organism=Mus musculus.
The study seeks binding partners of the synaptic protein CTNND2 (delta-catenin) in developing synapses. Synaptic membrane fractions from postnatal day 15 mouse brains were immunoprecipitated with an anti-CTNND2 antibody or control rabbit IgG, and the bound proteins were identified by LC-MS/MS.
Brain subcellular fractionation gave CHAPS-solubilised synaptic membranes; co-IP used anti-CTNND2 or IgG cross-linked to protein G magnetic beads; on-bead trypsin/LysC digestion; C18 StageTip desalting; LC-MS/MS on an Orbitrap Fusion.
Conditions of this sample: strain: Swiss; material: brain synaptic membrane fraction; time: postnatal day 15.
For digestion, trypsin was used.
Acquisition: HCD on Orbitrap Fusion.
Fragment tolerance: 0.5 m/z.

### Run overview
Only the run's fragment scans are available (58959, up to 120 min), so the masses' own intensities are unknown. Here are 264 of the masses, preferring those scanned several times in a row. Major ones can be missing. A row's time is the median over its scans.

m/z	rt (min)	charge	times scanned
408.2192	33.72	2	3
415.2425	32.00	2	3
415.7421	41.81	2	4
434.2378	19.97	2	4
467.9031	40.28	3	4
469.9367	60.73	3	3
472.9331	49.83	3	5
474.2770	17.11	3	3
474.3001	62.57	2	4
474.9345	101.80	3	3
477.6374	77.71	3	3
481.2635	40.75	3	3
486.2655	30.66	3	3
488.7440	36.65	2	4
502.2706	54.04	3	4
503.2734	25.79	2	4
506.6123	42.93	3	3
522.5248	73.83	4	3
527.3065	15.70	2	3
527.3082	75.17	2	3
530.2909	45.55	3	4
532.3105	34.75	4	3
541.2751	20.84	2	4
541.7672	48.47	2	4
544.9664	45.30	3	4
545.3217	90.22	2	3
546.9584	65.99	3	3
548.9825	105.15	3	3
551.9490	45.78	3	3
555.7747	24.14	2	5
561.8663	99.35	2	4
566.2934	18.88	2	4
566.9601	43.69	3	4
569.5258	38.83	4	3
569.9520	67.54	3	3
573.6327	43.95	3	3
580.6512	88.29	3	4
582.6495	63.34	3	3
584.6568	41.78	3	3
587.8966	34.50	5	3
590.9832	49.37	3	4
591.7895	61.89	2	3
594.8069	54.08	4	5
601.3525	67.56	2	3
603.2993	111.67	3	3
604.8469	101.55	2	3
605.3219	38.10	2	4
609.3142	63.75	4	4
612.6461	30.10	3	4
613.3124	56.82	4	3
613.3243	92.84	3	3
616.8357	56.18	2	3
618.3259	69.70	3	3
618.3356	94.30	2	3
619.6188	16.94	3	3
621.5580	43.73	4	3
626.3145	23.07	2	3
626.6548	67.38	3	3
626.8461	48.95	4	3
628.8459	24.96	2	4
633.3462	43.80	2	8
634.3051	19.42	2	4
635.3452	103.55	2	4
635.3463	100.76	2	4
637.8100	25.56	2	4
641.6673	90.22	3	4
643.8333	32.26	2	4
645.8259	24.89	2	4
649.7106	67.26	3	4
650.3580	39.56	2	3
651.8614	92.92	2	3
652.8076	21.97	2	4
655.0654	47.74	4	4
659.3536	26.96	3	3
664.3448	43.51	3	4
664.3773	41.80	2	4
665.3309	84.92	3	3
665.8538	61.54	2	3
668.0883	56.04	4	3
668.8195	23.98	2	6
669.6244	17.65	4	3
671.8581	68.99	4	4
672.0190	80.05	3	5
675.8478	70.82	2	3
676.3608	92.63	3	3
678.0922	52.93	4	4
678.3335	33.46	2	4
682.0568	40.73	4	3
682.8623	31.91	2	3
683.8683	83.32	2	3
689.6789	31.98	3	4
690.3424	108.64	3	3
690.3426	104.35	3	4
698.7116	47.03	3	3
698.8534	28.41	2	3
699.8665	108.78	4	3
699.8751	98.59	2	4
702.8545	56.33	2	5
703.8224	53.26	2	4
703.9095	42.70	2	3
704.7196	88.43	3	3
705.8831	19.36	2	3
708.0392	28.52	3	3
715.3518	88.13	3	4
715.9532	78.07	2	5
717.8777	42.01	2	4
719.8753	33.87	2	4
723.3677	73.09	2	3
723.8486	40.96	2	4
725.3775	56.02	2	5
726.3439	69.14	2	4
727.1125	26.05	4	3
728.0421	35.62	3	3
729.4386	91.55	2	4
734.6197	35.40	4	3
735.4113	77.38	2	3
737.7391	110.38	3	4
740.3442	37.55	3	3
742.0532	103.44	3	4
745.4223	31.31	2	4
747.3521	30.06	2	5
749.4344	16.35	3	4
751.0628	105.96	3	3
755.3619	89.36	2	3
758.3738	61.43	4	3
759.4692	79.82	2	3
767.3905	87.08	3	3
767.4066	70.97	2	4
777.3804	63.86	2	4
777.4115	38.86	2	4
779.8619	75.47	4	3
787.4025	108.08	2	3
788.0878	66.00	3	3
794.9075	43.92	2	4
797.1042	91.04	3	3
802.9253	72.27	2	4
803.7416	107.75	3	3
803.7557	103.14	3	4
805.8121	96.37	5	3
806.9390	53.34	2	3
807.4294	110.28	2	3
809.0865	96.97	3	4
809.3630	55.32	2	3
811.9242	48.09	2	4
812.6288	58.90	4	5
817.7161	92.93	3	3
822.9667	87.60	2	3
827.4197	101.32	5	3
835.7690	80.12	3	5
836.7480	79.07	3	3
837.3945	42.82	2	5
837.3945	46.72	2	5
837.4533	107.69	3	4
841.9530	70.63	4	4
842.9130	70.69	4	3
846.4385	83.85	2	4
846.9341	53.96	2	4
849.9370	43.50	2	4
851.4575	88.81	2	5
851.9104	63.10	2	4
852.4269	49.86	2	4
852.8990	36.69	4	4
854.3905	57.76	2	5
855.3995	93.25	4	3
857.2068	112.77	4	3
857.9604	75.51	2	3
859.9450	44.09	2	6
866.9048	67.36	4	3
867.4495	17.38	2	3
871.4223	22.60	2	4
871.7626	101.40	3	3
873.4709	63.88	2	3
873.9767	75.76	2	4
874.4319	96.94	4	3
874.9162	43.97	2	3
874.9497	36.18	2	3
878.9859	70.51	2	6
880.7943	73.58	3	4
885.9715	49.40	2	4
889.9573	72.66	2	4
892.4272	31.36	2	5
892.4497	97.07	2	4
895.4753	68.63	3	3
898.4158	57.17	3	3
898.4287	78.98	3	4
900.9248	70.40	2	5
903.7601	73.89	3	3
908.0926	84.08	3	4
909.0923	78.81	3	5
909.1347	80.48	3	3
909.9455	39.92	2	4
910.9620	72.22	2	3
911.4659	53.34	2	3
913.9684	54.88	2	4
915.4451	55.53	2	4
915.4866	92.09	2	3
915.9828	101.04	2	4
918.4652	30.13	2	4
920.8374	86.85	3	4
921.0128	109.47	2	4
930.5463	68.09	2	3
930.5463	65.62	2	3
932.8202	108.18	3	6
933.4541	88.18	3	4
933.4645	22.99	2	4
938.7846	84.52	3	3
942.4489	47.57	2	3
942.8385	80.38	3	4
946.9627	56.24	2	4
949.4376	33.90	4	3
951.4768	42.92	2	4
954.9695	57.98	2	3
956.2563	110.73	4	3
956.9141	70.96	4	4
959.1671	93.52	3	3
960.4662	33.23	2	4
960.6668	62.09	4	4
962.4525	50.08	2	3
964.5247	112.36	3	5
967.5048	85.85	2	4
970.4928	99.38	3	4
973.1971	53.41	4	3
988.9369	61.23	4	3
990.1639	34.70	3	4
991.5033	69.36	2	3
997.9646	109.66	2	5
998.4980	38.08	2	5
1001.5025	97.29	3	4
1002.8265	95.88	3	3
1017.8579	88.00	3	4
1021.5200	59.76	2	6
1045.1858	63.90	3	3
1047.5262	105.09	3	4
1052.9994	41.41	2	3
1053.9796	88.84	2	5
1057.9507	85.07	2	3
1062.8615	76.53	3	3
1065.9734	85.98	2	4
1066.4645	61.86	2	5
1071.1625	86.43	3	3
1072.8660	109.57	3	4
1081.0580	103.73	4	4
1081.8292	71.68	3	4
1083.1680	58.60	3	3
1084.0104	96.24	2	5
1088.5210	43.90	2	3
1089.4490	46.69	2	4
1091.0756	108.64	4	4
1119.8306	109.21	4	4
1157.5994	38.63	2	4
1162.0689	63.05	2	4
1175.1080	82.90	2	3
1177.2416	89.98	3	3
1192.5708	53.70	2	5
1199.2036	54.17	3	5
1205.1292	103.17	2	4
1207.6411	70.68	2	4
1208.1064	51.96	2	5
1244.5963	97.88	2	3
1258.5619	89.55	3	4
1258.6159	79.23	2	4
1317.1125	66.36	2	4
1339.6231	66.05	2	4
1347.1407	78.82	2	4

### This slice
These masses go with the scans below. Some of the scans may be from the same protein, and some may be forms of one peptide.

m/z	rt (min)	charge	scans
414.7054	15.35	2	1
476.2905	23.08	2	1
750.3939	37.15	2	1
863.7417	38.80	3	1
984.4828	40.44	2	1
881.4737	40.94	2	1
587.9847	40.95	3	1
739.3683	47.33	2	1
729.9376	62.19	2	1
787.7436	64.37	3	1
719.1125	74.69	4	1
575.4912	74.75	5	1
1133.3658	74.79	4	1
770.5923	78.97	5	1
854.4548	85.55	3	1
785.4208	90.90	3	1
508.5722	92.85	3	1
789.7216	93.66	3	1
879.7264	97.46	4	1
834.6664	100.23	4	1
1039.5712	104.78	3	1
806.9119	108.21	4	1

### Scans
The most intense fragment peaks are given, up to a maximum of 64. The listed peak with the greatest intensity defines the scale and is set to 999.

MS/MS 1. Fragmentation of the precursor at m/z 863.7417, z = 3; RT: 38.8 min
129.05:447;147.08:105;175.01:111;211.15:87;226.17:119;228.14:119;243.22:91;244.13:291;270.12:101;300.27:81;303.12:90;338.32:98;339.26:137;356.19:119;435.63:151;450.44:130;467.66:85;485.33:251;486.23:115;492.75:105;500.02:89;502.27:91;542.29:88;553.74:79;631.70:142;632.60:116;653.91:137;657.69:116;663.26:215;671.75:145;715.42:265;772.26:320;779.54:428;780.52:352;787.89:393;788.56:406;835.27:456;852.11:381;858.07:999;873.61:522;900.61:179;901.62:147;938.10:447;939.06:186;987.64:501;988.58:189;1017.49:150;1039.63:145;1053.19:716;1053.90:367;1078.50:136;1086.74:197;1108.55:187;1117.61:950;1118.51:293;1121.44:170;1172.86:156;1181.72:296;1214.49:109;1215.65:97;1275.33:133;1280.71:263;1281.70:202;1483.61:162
Peak assignments: 858.07 = parent-H2O³⁺, 1117.61 = y(19)²⁺, 1053.19 = y(18)²⁺, 873.61 = y(15)²⁺, 987.64 = y(17)²⁺, 938.10 = y(16)²⁺, 129.05 = y(1)-H2O, 779.54 = y(13)²⁺, 1181.72 = y(20)²⁺, 715.42 = b(6), 485.33 = b(4), 1108.55 = y(19)-H2O²⁺, 435.63 = y(6)²⁺, 671.75 = y(10)²⁺, 339.26 = b(3)-NH3, 450.44 = y(3), 356.19 = b(3), 228.14 = b(2), 1214.49 = y(9), 147.08 = y(1), 338.32 = b(3)-H2O, 1215.65 = y(9) 13C, 243.22 = b(4)²⁺, 303.12 = y(2), 500.02 = y(7)²⁺, 211.15 = b(2)-NH3
Match: LNKEMVEGMGGTQSEQYQEFRK
Match confidence: near certain

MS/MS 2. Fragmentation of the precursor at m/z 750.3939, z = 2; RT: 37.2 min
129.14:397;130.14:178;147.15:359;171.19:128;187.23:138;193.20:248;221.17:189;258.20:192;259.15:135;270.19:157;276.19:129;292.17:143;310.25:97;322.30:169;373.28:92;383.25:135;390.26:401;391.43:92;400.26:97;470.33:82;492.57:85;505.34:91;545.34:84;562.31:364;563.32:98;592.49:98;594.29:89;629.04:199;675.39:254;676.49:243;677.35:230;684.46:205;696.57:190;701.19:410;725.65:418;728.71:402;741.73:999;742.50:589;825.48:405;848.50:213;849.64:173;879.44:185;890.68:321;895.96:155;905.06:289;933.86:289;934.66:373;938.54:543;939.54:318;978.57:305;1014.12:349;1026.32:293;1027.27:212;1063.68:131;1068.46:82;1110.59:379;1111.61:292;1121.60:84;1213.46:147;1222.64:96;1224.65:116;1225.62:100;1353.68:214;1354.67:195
Peak assignments: 741.73 = parent-H2O²⁺, 938.54 = b(8), 825.48 = b(7), 390.26 = y(3), 129.14 = y(1)-H2O, 1110.59 = b(10), 562.31 = y(5), 147.15 = y(1), 939.54 = b(8) 13C, 978.57 = b(9)-NH3, 1111.61 = b(10) 13C, 675.39 = y(6), 1353.68 = b(12), 684.46 = a(6) or y(12)-H2O²⁺, 629.04 = y(11)²⁺, 1354.67 = b(12) 13C, 258.20 = y(2)-H2O, 383.25 = b(3)-NH3, 276.19 = y(2), 1224.65 = b(11), 1225.62 = b(11) 13C, 563.32 = y(5) 13C, 400.26 = b(3), 373.28 = y(3)-NH3, 391.43 = y(3) 13C, 505.34 = y(4), 545.34 = y(5)-NH3
Match: NERLQALLGDNEK
Match confidence: near certain

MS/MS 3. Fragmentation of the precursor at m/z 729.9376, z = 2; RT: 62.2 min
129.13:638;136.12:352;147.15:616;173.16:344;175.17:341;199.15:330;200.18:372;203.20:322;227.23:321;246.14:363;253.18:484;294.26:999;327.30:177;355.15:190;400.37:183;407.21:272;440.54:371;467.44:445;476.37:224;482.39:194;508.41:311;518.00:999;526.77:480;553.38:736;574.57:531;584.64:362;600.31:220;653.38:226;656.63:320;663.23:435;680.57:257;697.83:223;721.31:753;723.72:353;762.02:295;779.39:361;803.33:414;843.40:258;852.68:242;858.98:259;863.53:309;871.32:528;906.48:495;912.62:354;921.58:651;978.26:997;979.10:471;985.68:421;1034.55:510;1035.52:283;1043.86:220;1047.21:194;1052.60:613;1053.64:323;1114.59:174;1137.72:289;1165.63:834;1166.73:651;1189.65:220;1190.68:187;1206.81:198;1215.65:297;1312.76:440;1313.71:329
Peak assignments: 294.26 = y(2), 1165.63 = b(11), 721.31 = parent-H2O²⁺, 553.38 = b(5), 1166.73 = b(11) 13C, 129.13 = y(1)-H2O, 147.15 = y(1), 1052.60 = b(10), 1034.55 = b(10)-H2O, 906.48 = y(8), 253.18 = b(2)-NH3, 1312.76 = b(12), 779.39 = b(7), 1313.71 = b(12) 13C, 1053.64 = b(10) 13C, 508.41 = y(4), 1137.72 = a(11), 1035.52 = b(10)-H2O 13C, 407.21 = y(3), 680.57 = y(6), 476.37 = b(9)²⁺, 1189.65 = y(11), 1190.68 = y(11) 13C, 327.30 = b(3), 1114.59 = y(10)-H2O
Match: IRGIIPETATLFK
Match confidence: near certain

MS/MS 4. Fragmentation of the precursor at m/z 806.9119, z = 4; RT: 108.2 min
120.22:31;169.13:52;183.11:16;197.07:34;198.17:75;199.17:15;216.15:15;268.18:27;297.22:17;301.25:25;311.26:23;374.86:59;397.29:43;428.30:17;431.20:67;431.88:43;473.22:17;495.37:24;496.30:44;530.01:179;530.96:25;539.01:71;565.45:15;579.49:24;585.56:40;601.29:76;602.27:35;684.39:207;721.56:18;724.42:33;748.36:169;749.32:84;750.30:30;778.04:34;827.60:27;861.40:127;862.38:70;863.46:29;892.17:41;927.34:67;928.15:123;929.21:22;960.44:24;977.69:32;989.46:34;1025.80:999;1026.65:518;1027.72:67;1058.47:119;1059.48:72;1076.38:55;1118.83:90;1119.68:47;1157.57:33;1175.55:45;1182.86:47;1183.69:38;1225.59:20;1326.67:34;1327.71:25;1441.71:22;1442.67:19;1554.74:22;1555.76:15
Peak assignments: 1025.80 = y(18)²⁺, 684.39 = y(18)³⁺, 530.01 = b(9)-H2O²⁺, 748.36 = b(6), 861.40 = b(7), 1058.47 = b(9)-H2O, 1118.83 = y(20)²⁺, 749.32 = b(6) 13C, 601.29 = b(5), 862.38 = b(7) 13C, 431.20 = b(7)²⁺, 374.86 = b(6)²⁺, 1076.38 = b(9), 1182.86 = y(21)²⁺, 1175.55 = b(10), 892.17 = y(15)²⁺, 602.27 = b(5) 13C, 989.46 = b(8), 1326.67 = y(11), 1157.57 = b(10)-H2O, 120.22 = Imm-F, 1327.71 = y(11) 13C, 301.25 = b(5)²⁺, 495.37 = b(8)²⁺, 1554.74 = y(13), 1441.71 = y(12), 1225.59 = y(10), 473.22 = b(4), 1555.76 = y(13) 13C
Match: HGFMQFIQSVPVAEVLDTEGSIQNFFRK
Match confidence: near certain

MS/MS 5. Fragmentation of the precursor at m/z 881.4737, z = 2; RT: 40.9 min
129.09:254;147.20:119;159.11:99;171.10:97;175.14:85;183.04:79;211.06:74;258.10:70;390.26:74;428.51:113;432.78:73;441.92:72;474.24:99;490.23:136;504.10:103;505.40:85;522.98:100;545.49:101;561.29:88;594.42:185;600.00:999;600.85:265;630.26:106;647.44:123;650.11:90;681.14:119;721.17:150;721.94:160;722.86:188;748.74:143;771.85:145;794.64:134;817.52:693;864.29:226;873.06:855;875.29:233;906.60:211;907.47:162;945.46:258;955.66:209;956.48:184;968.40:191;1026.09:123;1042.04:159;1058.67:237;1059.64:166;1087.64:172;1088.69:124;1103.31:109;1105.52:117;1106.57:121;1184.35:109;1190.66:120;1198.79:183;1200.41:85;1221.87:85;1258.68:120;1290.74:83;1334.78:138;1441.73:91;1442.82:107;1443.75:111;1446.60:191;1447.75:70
Peak assignments: 817.52 = y(7) or b(7), 945.46 = y(8) or b(8), 129.09 = y(1)-H2O, 1058.67 = y(9), 594.42 = y(10)²⁺, 1059.64 = y(9) 13C, 1334.78 = y(11), 1258.68 = b(11), 147.20 = y(1), 428.51 = b(4), 504.10 = y(4), 390.26 = y(3), 258.10 = y(2)-H2O
Match: KGEIFELKAELNNEK
Match confidence: near certain

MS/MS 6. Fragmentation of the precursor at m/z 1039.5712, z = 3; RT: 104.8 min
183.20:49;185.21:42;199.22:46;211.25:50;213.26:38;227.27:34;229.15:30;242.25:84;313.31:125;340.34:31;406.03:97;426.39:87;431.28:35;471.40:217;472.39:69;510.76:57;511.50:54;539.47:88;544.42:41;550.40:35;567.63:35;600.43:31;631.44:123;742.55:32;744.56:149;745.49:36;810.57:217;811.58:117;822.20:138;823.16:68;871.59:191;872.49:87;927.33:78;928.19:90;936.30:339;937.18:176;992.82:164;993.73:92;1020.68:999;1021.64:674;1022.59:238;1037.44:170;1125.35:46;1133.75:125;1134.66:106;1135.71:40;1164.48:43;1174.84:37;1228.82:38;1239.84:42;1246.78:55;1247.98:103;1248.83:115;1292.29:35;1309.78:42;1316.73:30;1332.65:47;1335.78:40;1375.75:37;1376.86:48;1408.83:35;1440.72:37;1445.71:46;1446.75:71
Peak assignments: 1020.68 = y(9), 1021.64 = y(9) 13C, 936.30 = b(17)²⁺, 810.57 = y(7), 471.40 = y(4), 871.59 = b(16)²⁺, 992.82 = b(18)²⁺, 822.20 = b(15)²⁺, 1133.75 = y(10), 313.31 = b(3), 811.58 = y(7) 13C, 1134.66 = y(10) 13C, 406.03 = y(7)²⁺, 539.47 = b(5), 426.39 = b(4), 242.25 = b(2), 472.39 = y(4) 13C, 1246.78 = y(11), 1309.78 = b(12)-H2O, 1228.82 = y(11)-H2O, 1440.72 = b(13), 567.63 = y(10)²⁺, 600.43 = y(5)
Match: LQALLGDNEKMNLSDVELIPLPLEPQVK
Match confidence: very likely

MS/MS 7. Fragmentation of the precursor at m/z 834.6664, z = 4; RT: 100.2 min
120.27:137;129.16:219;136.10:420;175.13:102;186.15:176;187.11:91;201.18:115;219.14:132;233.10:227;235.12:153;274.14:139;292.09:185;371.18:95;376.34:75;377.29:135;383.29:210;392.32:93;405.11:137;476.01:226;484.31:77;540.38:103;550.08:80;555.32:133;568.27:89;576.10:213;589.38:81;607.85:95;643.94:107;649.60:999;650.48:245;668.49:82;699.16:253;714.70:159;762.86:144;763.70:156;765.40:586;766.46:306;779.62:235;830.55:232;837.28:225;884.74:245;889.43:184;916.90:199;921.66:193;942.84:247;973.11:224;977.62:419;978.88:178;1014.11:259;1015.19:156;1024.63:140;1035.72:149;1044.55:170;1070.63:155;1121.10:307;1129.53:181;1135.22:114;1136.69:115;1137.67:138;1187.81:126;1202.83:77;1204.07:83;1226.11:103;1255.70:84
Peak assignments: 649.60 = y(12)²⁺, 765.40 = y(7), 136.10 = Imm-Y, 977.62 = y(26)³⁺, 766.46 = y(7) 13C, 699.16 = y(13)²⁺, 476.01 = y(9)²⁺, 576.10 = y(11)²⁺, 383.29 = y(7)²⁺, 292.09 = b(3), 186.15 = y(3)²⁺, 235.12 = b(2), 274.14 = y(2), 405.11 = b(4), 555.32 = y(5), 540.38 = y(10)²⁺ or a(5), 175.13 = y(1), 371.18 = y(3), 568.27 = b(5), 1255.70 = y(23)²⁺, 668.49 = y(6), 484.31 = y(4)
Match: FSGLYQETCSDLYVTCQVFAEGKPLALPVR with an M+1 precursor
Match confidence: likely
Could also be: FSGLYQ[+0.9840]ETCSDLYVTCQVFAEGKPLALPVR - long shot

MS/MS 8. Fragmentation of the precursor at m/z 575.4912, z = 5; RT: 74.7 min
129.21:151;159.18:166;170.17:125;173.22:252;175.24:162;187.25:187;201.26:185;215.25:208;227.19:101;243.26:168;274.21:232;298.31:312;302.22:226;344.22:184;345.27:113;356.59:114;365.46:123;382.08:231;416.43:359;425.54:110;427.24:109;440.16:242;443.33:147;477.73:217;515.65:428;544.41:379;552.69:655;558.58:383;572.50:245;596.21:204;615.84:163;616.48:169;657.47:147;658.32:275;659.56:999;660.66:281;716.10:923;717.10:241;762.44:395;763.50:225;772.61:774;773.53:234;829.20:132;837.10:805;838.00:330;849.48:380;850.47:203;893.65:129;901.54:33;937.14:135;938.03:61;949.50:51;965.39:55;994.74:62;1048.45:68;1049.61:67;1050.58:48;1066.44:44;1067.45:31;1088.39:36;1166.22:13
Peak assignments: 659.56 = y(11)²⁺, 716.10 = y(12)²⁺, 837.10 = y(14)²⁺, 772.61 = y(13)²⁺, 515.65 = y(13)³⁺, 558.58 = y(14)³⁺, 658.32 = b(5), 477.73 = y(12)³⁺, 596.21 = y(15)³⁺, 159.18 = Imm-W, 615.84 = y(10)²⁺, 175.24 = y(1), 937.14 = y(16)²⁺, 893.65 = y(15)²⁺, 994.74 = y(17)²⁺, 1066.44 = b(18)²⁺, 1088.39 = b(9)
Match: WKPMDVEDSLELLSSHYTNPTVRR
Match confidence: near certain

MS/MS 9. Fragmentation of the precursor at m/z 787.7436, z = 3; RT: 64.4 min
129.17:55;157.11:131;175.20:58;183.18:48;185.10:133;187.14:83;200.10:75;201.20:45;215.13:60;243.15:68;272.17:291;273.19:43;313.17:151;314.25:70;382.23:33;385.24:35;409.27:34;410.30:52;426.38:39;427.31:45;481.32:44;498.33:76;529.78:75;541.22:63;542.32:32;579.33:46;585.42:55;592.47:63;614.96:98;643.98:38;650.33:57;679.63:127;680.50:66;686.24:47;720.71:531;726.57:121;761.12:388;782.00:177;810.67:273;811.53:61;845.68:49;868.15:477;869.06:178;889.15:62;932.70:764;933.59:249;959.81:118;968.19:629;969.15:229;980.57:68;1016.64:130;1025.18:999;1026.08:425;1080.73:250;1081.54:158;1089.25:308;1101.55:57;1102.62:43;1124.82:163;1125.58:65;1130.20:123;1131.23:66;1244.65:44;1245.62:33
Peak assignments: 1025.18 = y(18)²⁺, 932.70 = y(16)²⁺, 968.19 = y(17)²⁺, 868.15 = y(15)²⁺, 761.12 = y(13)²⁺, 1089.25 = y(19)²⁺, 810.67 = y(14)²⁺, 782.00 = parent-H2O³⁺, 1124.82 = y(20)²⁺, 313.17 = b(3), 185.10 = b(2), 157.11 = a(2) or y(1)-H2O, 679.63 = y(12)²⁺, 726.57 = y(19)³⁺, 614.96 = y(11)²⁺, 498.33 = b(5), 529.78 = y(9)²⁺, 175.20 = y(1), 427.31 = b(4), 481.32 = b(5)-NH3, 409.27 = b(4)-H2O
Match: LAQNAEDVYEAVRTQSQLAVR
Match confidence: near certain

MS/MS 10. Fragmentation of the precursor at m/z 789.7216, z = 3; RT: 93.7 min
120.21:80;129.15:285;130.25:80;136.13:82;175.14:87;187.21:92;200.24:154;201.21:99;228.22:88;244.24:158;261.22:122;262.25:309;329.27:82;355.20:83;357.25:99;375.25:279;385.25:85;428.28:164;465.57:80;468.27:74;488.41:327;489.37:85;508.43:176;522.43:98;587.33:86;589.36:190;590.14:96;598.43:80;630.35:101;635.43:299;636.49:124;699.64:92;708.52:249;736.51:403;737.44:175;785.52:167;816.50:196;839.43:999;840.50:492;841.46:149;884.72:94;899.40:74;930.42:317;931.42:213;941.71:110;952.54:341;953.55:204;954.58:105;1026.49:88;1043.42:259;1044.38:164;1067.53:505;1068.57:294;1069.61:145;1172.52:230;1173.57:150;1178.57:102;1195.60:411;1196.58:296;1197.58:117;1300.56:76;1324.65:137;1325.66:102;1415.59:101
Peak assignments: 839.43 = y(7), 1067.53 = y(9), 840.50 = y(7) 13C, 1195.60 = y(10), 736.51 = y(6), 952.54 = y(8), 488.41 = y(4), 930.42 = b(9), 262.25 = y(2), 635.43 = y(5), 1196.58 = y(10) 13C, 1068.57 = y(9) 13C, 375.25 = y(3), 1043.42 = b(10), 708.52 = b(13)²⁺, 1172.52 = b(11), 931.42 = b(9) 13C, 953.55 = y(8) 13C, 816.50 = b(15)²⁺ or b(8), 589.36 = y(10)-H2O²⁺, 737.44 = y(6) 13C, 1044.38 = b(10) 13C, 428.28 = b(4), 200.24 = b(2), 1173.57 = b(11) 13C, 1324.65 = y(11), 636.49 = y(5) 13C, 1178.57 = y(10)-NH3, 1325.66 = y(11) 13C, 630.35 = b(6), 1415.59 = b(13), 357.25 = y(3)-H2O, 522.43 = b(10)²⁺, 1026.49 = b(10)-NH3, 175.14 = y(1), 489.37 = y(4) 13C, 329.27 = b(3), 598.43 = y(10)²⁺, 120.21 = Imm-F, 465.57 = b(9)²⁺, 1300.56 = b(12)
Match: AKEVSDGENLEQDLCTFLISR
Match confidence: near certain

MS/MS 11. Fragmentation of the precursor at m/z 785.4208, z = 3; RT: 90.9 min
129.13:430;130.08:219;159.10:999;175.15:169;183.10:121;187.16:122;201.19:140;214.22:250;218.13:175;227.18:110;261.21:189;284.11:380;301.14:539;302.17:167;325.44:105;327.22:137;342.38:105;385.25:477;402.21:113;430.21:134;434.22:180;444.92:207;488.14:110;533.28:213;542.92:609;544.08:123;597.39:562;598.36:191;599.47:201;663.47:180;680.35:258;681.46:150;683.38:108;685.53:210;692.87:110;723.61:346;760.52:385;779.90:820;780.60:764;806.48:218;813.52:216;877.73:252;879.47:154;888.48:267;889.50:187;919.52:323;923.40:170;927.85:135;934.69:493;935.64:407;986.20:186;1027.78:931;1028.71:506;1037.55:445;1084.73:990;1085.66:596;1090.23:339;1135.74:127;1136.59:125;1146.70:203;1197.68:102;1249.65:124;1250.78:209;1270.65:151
Peak assignments: 159.10 = Imm-W, 1084.73 = y(17)²⁺ or y(9), 1027.78 = y(16)²⁺, 542.92 = y(9)²⁺, 597.39 = y(5), 301.14 = b(2), 934.69 = y(15)²⁺, 385.25 = y(3), 760.52 = y(6), 284.11 = b(2)-NH3, 723.61 = y(17)³⁺, 888.48 = y(7), 877.73 = y(14)²⁺, 685.53 = y(16)³⁺, 444.92 = y(7)²⁺, 599.47 = y(10)²⁺, 598.36 = y(5) 13C, 889.50 = y(7) 13C, 663.47 = y(11)²⁺, 175.15 = y(1), 879.47 = b(13)²⁺, 1270.65 = b(9), 1197.68 = y(10)
Match: WNWNEWLKLPVKYPDLPR
Match confidence: near certain

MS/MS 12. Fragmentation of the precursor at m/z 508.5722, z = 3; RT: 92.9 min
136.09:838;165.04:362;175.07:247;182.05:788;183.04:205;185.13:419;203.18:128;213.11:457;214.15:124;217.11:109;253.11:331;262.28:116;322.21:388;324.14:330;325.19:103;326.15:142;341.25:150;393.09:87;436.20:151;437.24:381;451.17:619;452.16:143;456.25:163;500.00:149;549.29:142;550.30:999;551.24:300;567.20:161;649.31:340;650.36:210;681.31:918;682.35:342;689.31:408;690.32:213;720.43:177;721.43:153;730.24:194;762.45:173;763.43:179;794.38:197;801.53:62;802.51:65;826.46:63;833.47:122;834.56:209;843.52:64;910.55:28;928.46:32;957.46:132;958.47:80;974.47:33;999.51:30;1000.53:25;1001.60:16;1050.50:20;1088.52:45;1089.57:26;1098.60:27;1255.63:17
Peak assignments: 550.30 = y(4), 681.31 = y(5), 136.09 = Imm-Y, 451.17 = y(3), 322.21 = y(2), 682.35 = y(5) 13C, 551.24 = y(4) 13C, 175.07 = y(1) or b(2), 794.38 = y(6), 730.24 = b(6), 567.20 = b(5), 436.20 = b(4), 341.25 = y(5)²⁺, 452.16 = y(3) 13C, 957.46 = y(7), 958.47 = y(7) 13C, 843.52 = b(7), 1088.52 = y(8), 974.47 = b(8), 1089.57 = y(8) 13C
Match: SSNFMYLMVEFR
Match confidence: near certain

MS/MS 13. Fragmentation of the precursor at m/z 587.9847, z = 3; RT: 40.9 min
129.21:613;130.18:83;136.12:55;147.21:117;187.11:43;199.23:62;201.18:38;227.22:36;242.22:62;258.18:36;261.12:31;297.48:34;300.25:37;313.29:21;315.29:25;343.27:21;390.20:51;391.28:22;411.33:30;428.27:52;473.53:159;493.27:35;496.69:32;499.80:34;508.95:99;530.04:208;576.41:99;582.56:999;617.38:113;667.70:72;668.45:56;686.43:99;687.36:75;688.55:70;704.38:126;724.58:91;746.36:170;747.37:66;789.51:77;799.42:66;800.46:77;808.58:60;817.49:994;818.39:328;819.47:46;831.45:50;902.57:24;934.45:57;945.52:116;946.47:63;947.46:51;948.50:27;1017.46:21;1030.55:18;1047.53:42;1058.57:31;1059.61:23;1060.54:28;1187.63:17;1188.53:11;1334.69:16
The same neutral mass as scan 5, at another charge and at about the same time. Shared peaks include that scan's b(4), y(1), y(3), y(9) and y(11).
Peak assignments: 129.21 = y(1)-H2O, 530.04 = y(9)²⁺, 746.36 = y(6), 473.53 = y(8)²⁺ or b(8)²⁺, 704.38 = b(6), 147.21 = y(1), 945.52 = y(8) or b(8), 617.38 = y(5), 508.95 = b(9)²⁺, 686.43 = b(6)-H2O, 724.58 = y(12)²⁺, 747.37 = y(6) 13C, 428.27 = b(4), 390.20 = y(3), 258.18 = y(2)-H2O, 499.80 = b(9)-H2O²⁺, 1058.57 = y(9), 411.33 = b(4)-NH3, 315.29 = b(3), 1059.61 = y(9) 13C, 1187.63 = y(10), 1334.69 = y(11), 1188.53 = y(10) 13C
Match: KGEIFELKAELNNEK
Match confidence: near certain

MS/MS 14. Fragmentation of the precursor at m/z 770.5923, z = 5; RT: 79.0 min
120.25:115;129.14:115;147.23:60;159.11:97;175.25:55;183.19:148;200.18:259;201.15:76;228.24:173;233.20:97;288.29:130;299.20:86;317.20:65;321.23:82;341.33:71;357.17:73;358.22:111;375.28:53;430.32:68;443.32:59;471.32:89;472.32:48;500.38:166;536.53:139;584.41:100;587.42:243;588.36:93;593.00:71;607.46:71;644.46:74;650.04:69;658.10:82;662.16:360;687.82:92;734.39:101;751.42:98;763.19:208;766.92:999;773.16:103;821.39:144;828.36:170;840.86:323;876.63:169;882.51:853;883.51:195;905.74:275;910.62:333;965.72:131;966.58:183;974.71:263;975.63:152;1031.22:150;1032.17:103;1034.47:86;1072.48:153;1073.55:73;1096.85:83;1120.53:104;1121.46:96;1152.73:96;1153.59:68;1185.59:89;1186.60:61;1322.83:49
Peak assignments: 882.51 = y(23)³⁺, 910.62 = y(16)²⁺, 974.71 = b(8) or y(17)²⁺, 200.18 = a(2), 228.24 = b(2), 1031.22 = y(18)²⁺, 821.39 = y(8), 536.53 = y(10)²⁺ or b(9)-H2O²⁺, 965.72 = y(17)-H2O²⁺ or b(24)-H2O³⁺, 129.14 = y(1)-H2O, 120.25 = Imm-F, 358.22 = b(3)-NH3, 1120.53 = y(29)³⁺, 773.16 = y(14)²⁺, 159.11 = Imm-W, 1152.73 = y(20)²⁺, 687.82 = y(18)³⁺, 471.32 = b(4)-NH3, 1096.85 = y(28)³⁺, 321.23 = y(3), 357.17 = b(3)-H2O, 607.46 = y(16)³⁺, 147.23 = y(1), 375.28 = b(3), 1322.83 = y(23)²⁺
Match: QVFLATWKDIPNENELQFQIKECHLNADTVSSK with an M+3 precursor
Match confidence: near certain

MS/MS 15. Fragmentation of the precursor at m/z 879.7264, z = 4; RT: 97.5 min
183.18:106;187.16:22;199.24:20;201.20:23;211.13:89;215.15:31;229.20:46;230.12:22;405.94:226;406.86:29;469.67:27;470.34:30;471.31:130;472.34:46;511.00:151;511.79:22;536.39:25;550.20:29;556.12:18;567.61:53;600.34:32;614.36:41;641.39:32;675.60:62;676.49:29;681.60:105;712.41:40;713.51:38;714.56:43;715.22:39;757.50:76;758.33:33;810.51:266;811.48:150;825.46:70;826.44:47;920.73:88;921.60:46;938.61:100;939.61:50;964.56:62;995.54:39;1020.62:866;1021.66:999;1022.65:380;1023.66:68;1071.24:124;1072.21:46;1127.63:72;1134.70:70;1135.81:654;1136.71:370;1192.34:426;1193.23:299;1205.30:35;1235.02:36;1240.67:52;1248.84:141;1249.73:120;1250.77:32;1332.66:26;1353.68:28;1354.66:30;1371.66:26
Relative to scan 6, this peptide measures about 399.18 Da heavier. The peaks in common include scan 6's y(4), y(5), y(7), y(7)²⁺ and y(9). Shifted by that mass, divided by the ion's charge: scan 6's b(2) to 641.39 (b(5) here), b(3) to 712.41 (b(6) here), b(4) to 825.46 (b(7) here), b(5) to 938.61 (b(8) here), b(15)²⁺ to 1021.66 (b(18)²⁺ here).
Peak assignments: 1021.66 = b(18)²⁺, 1020.62 = y(9), 1135.81 = b(20)²⁺, 1192.34 = b(21)²⁺, 810.51 = y(7), 405.94 = y(7)²⁺, 511.00 = y(9)²⁺, 811.48 = y(7) 13C, 1248.84 = b(22)²⁺, 471.31 = y(4), 1071.24 = b(19)²⁺, 681.60 = b(18)³⁺, 938.61 = b(8), 920.73 = b(16)²⁺, 825.46 = b(7), 939.61 = b(8) 13C, 826.44 = b(7) 13C, 229.20 = y(2)-NH3, 472.34 = y(4) 13C, 712.41 = b(6), 995.54 = b(9), 641.39 = b(5), 600.34 = y(5)
Match: NERLQALLGDNEKMNLSDVELIPLPLEPQVK
Match confidence: near certain

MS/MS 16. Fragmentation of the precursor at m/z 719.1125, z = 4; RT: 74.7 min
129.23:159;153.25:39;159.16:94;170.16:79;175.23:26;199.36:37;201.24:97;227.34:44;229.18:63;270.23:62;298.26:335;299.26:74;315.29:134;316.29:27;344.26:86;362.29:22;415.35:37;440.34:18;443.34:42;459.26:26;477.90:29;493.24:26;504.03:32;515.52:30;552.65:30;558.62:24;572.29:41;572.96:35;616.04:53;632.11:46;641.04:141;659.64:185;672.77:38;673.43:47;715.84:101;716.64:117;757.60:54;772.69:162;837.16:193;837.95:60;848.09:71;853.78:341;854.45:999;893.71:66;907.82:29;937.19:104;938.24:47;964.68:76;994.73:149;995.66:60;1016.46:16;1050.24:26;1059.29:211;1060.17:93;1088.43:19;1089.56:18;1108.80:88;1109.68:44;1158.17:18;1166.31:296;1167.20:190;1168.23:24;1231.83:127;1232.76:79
The same neutral mass as scan 8, at another charge and at about the same time. Shared peaks include scan 8's y(10)²⁺, y(11)²⁺, y(12)²⁺, y(13)²⁺, y(14)²⁺, y(15)²⁺, y(16)²⁺ and y(17)²⁺.
Peak assignments: 853.78 = y(22)³⁺, 298.26 = b(2)-NH3, 1166.31 = y(20)²⁺, 1059.29 = y(18)²⁺, 837.16 = y(14)²⁺, 659.64 = y(11)²⁺, 772.69 = y(13)²⁺, 994.73 = y(17)²⁺, 315.29 = b(2), 1231.83 = y(21)²⁺, 937.19 = y(16)²⁺, 715.84 = y(12)²⁺, 159.16 = Imm-W, 1108.80 = y(19)²⁺, 893.71 = y(15)²⁺, 616.04 = y(10)²⁺, 572.29 = y(9)²⁺, 175.23 = y(1), 1088.43 = b(9)
Match: WKPMDVEDSLELLSSHYTNPTVRR
Match confidence: near certain

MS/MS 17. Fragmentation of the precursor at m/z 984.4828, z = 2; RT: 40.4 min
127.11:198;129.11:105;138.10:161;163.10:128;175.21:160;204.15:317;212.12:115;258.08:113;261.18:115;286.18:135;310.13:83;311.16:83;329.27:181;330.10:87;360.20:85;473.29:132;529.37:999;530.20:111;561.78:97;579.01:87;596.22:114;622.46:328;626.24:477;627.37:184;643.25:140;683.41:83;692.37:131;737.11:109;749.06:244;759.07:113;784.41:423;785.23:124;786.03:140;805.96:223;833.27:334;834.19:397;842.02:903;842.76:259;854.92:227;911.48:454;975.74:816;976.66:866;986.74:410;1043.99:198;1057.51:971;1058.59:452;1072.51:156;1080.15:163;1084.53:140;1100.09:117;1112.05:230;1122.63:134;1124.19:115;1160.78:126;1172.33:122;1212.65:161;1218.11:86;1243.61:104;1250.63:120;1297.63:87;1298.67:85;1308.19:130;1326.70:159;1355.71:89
Peak assignments: 529.37 = y(10)²⁺, 1057.51 = y(10), 842.02 = y(16)²⁺, 975.74 = parent-H2O²⁺, 911.48 = b(8), 1058.59 = y(10) 13C, 784.41 = y(7), 622.46 = y(12)²⁺, 329.27 = y(3), 175.21 = y(1), 286.18 = b(2), 785.23 = y(7) 13C, 1172.33 = y(11), 596.22 = b(5), 258.08 = a(2), 1243.61 = y(12), 1355.71 = y(13)-NH3, 311.16 = y(3)-H2O
Match: VWPNVEADGSEPTRTPGR
Match confidence: very likely

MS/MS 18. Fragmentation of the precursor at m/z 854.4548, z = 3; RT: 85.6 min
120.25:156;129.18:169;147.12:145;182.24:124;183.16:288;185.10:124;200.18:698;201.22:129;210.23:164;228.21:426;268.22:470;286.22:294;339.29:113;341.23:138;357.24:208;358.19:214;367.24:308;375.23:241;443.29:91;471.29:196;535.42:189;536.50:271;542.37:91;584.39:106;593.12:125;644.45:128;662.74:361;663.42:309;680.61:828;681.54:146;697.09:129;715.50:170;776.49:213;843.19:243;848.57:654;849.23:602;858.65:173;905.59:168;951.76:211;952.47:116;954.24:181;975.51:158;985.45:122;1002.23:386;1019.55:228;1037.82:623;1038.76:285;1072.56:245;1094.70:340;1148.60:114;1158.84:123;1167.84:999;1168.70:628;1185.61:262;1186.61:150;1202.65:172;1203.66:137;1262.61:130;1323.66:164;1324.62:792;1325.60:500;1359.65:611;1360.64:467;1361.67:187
Peak assignments: 1167.84 = y(19)²⁺, 680.61 = y(11)²⁺, 200.18 = a(2), 848.57 = parent-H2O³⁺, 1037.82 = y(17)²⁺, 1359.65 = y(11), 268.22 = y(4)²⁺, 1360.64 = y(11) 13C, 228.21 = b(2), 1002.23 = y(16)²⁺, 663.42 = y(5), 1072.56 = b(9)-NH3, 375.23 = b(3), 1019.55 = y(8), 358.19 = b(3)-NH3, 776.49 = y(6), 951.76 = y(15)²⁺, 357.24 = b(3)-H2O, 471.29 = b(4)-NH3, 535.42 = y(4), 858.65 = y(14)²⁺, 1202.65 = b(10), 129.18 = y(1)-H2O, 905.59 = y(7), 210.23 = b(2)-H2O, 120.25 = Imm-F, 147.12 = y(1), 1203.66 = b(10) 13C, 1262.61 = y(10), 1158.84 = y(19)-H2O²⁺, 1148.60 = y(9), 542.37 = b(5)-NH3
Match: QVFLATWKDIPNENELQFQIK
Match confidence: near certain

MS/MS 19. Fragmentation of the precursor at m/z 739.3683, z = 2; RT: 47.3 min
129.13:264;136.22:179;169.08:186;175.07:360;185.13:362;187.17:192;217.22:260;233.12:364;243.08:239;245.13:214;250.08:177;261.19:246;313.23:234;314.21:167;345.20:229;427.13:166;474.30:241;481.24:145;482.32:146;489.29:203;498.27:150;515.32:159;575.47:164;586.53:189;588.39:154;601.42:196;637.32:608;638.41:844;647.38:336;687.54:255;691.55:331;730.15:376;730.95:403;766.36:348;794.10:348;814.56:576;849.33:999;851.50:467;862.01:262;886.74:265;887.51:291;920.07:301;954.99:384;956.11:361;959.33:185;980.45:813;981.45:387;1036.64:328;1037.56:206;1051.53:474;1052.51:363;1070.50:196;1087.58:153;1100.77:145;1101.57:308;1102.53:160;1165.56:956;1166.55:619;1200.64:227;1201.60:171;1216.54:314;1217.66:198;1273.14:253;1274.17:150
Compared with scan 9, the neutral mass is about 883.49 Da lighter. Recurring here: that scan's b(2), b(3), b(4), b(5) and y(1). Moved by the same mass, divided by the ion's charge: scan 9's y(19)²⁺ to 647.38 (y(11)²⁺ here).
Peak assignments: 1165.56 = y(10), 980.45 = y(8), 1166.55 = y(10) 13C, 637.32 = y(5), 1051.53 = y(9), 851.50 = y(7), 981.45 = y(8) 13C, 730.15 = parent-H2O²⁺, 1052.51 = y(9) 13C, 185.13 = b(2), 175.07 = y(1), 647.38 = y(11)²⁺, 474.30 = y(4), 313.23 = b(3), 345.20 = y(3), 136.22 = Imm-Y, 427.13 = b(4), 498.27 = b(5), 481.24 = b(5)-NH3
Match: LAQNAEDVYEAVR
Match confidence: near certain

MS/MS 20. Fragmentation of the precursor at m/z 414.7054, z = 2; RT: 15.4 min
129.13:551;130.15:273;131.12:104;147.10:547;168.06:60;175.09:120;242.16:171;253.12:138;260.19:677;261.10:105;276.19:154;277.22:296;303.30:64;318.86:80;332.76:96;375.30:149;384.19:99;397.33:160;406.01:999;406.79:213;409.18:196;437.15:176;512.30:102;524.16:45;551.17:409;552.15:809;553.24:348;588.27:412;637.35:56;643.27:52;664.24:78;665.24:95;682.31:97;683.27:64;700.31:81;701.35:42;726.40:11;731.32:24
Peak assignments: 406.01 = parent-H2O²⁺, 552.15 = b(5)-NH3, 260.19 = y(2), 129.13 = y(1)-H2O, 147.10 = y(1), 551.17 = b(5)-H2O, 553.24 = b(5)-NH3 13C, 437.15 = b(4)-NH3, 242.16 = y(2)-H2O, 375.30 = y(3), 512.30 = y(4), 682.31 = b(6), 665.24 = b(6)-NH3, 700.31 = y(6), 664.24 = b(6)-H2O, 168.06 = b(2)-H2O, 643.27 = y(5), 701.35 = y(6) 13C
Match: QGMHDLK
Match confidence: near certain

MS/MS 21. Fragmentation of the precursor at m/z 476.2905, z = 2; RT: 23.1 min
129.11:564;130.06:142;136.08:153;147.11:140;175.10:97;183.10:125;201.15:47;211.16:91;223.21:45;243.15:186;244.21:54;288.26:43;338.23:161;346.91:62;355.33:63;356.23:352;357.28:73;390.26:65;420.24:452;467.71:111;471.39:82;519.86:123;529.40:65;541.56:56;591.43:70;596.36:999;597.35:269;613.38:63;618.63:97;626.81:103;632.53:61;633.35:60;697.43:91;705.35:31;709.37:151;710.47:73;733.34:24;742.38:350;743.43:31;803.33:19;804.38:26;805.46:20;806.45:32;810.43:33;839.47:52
Peak assignments: 596.36 = y(5), 356.23 = b(4), 597.35 = y(5) 13C, 243.15 = b(3), 338.23 = b(4)-H2O, 709.37 = y(6), 175.10 = y(1), 710.47 = y(6) 13C, 357.28 = b(4) 13C, 355.33 = y(6)²⁺, 288.26 = y(2)
Match: GGKIPNPIR
Match confidence: toss-up

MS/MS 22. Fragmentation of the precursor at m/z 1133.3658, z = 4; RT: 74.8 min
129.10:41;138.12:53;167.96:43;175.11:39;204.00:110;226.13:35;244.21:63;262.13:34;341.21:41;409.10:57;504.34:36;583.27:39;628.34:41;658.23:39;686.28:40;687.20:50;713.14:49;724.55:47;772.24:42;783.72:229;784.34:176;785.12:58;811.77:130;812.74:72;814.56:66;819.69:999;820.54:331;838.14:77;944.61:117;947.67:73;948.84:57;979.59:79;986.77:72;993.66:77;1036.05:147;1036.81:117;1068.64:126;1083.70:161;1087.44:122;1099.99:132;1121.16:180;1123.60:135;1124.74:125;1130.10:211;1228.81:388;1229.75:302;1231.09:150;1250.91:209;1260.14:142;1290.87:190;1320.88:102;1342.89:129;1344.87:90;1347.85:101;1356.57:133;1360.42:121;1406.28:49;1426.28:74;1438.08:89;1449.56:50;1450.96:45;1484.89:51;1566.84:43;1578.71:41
Peak assignments: no assignments
Match: unidentified

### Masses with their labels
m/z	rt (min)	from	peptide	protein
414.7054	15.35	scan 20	QGMHDLK	Pik3c3
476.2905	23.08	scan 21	GGKIPNPIR (uncertain)	Ddx23, if the peptide is right
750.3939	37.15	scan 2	NERLQALLGDNEK	Pik3c3
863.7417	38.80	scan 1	LNKEMVEGMGGTQSEQYQEFRK	Pik3c3
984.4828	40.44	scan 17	VWPNVEADGSEPTRTPGR	Pik3c3
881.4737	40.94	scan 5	KGEIFELKAELNNEK	Ap2b1
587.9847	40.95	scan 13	KGEIFELKAELNNEK	Ap2b1
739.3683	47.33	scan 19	LAQNAEDVYEAVR	Htra2
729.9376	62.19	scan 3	IRGIIPETATLFK	Pik3c3
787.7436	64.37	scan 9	LAQNAEDVYEAVRTQSQLAVR	Htra2
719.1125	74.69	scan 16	WKPMDVEDSLELLSSHYTNPTVRR	Pik3c3
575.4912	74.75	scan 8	WKPMDVEDSLELLSSHYTNPTVRR	Pik3c3
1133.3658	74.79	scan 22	unassigned	-
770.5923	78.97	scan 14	QVFLATWKDIPNENELQFQIKECHLNADTVSSK with an M+3 precursor	Ap2b1
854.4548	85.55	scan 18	QVFLATWKDIPNENELQFQIK	Ap2b1
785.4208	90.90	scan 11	WNWNEWLKLPVKYPDLPR	Pik3c3
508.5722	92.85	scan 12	SSNFMYLMVEFR	Pik3c3
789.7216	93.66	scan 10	AKEVSDGENLEQDLCTFLISR	Pik3c3
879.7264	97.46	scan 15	NERLQALLGDNEKMNLSDVELIPLPLEPQVK	Pik3c3
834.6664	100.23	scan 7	FSGLYQETCSDLYVTCQVFAEGKPLALPVR with an M+1 precursor (uncertain)	Pik3c3
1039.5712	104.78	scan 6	LQALLGDNEKMNLSDVELIPLPLEPQVK	Pik3c3
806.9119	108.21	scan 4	HGFMQFIQSVPVAEVLDTEGSIQNFFRK	Pik3c3

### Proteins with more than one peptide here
- Scans 1, 2, 3, 4, 6, 7, 8, 10, 11, 12, 15, 16, 17 and 20: 13 peptides of Phosphatidylinositol 3-kinase catalytic subunit type 3 (Pik3c3, Q6PF93). These scans cover residues 46-75, 85-102, 138-162, 211-222, 355-378, 462-482, 570-613, 679-706 and 779-800 of its 887 residues.
- Scans 5, 13, 14 and 18: 3 peptides of AP-2 complex subunit beta (Ap2b1, Q9DBG3). These scans cover residues 12-26 and 835-867 of its 937 residues.
- Scans 9 and 19: 2 peptides of Serine protease HTRA2, mitochondrial (Htra2, Q9JIY5). These scans cover residues 420-440 of its 458 residues.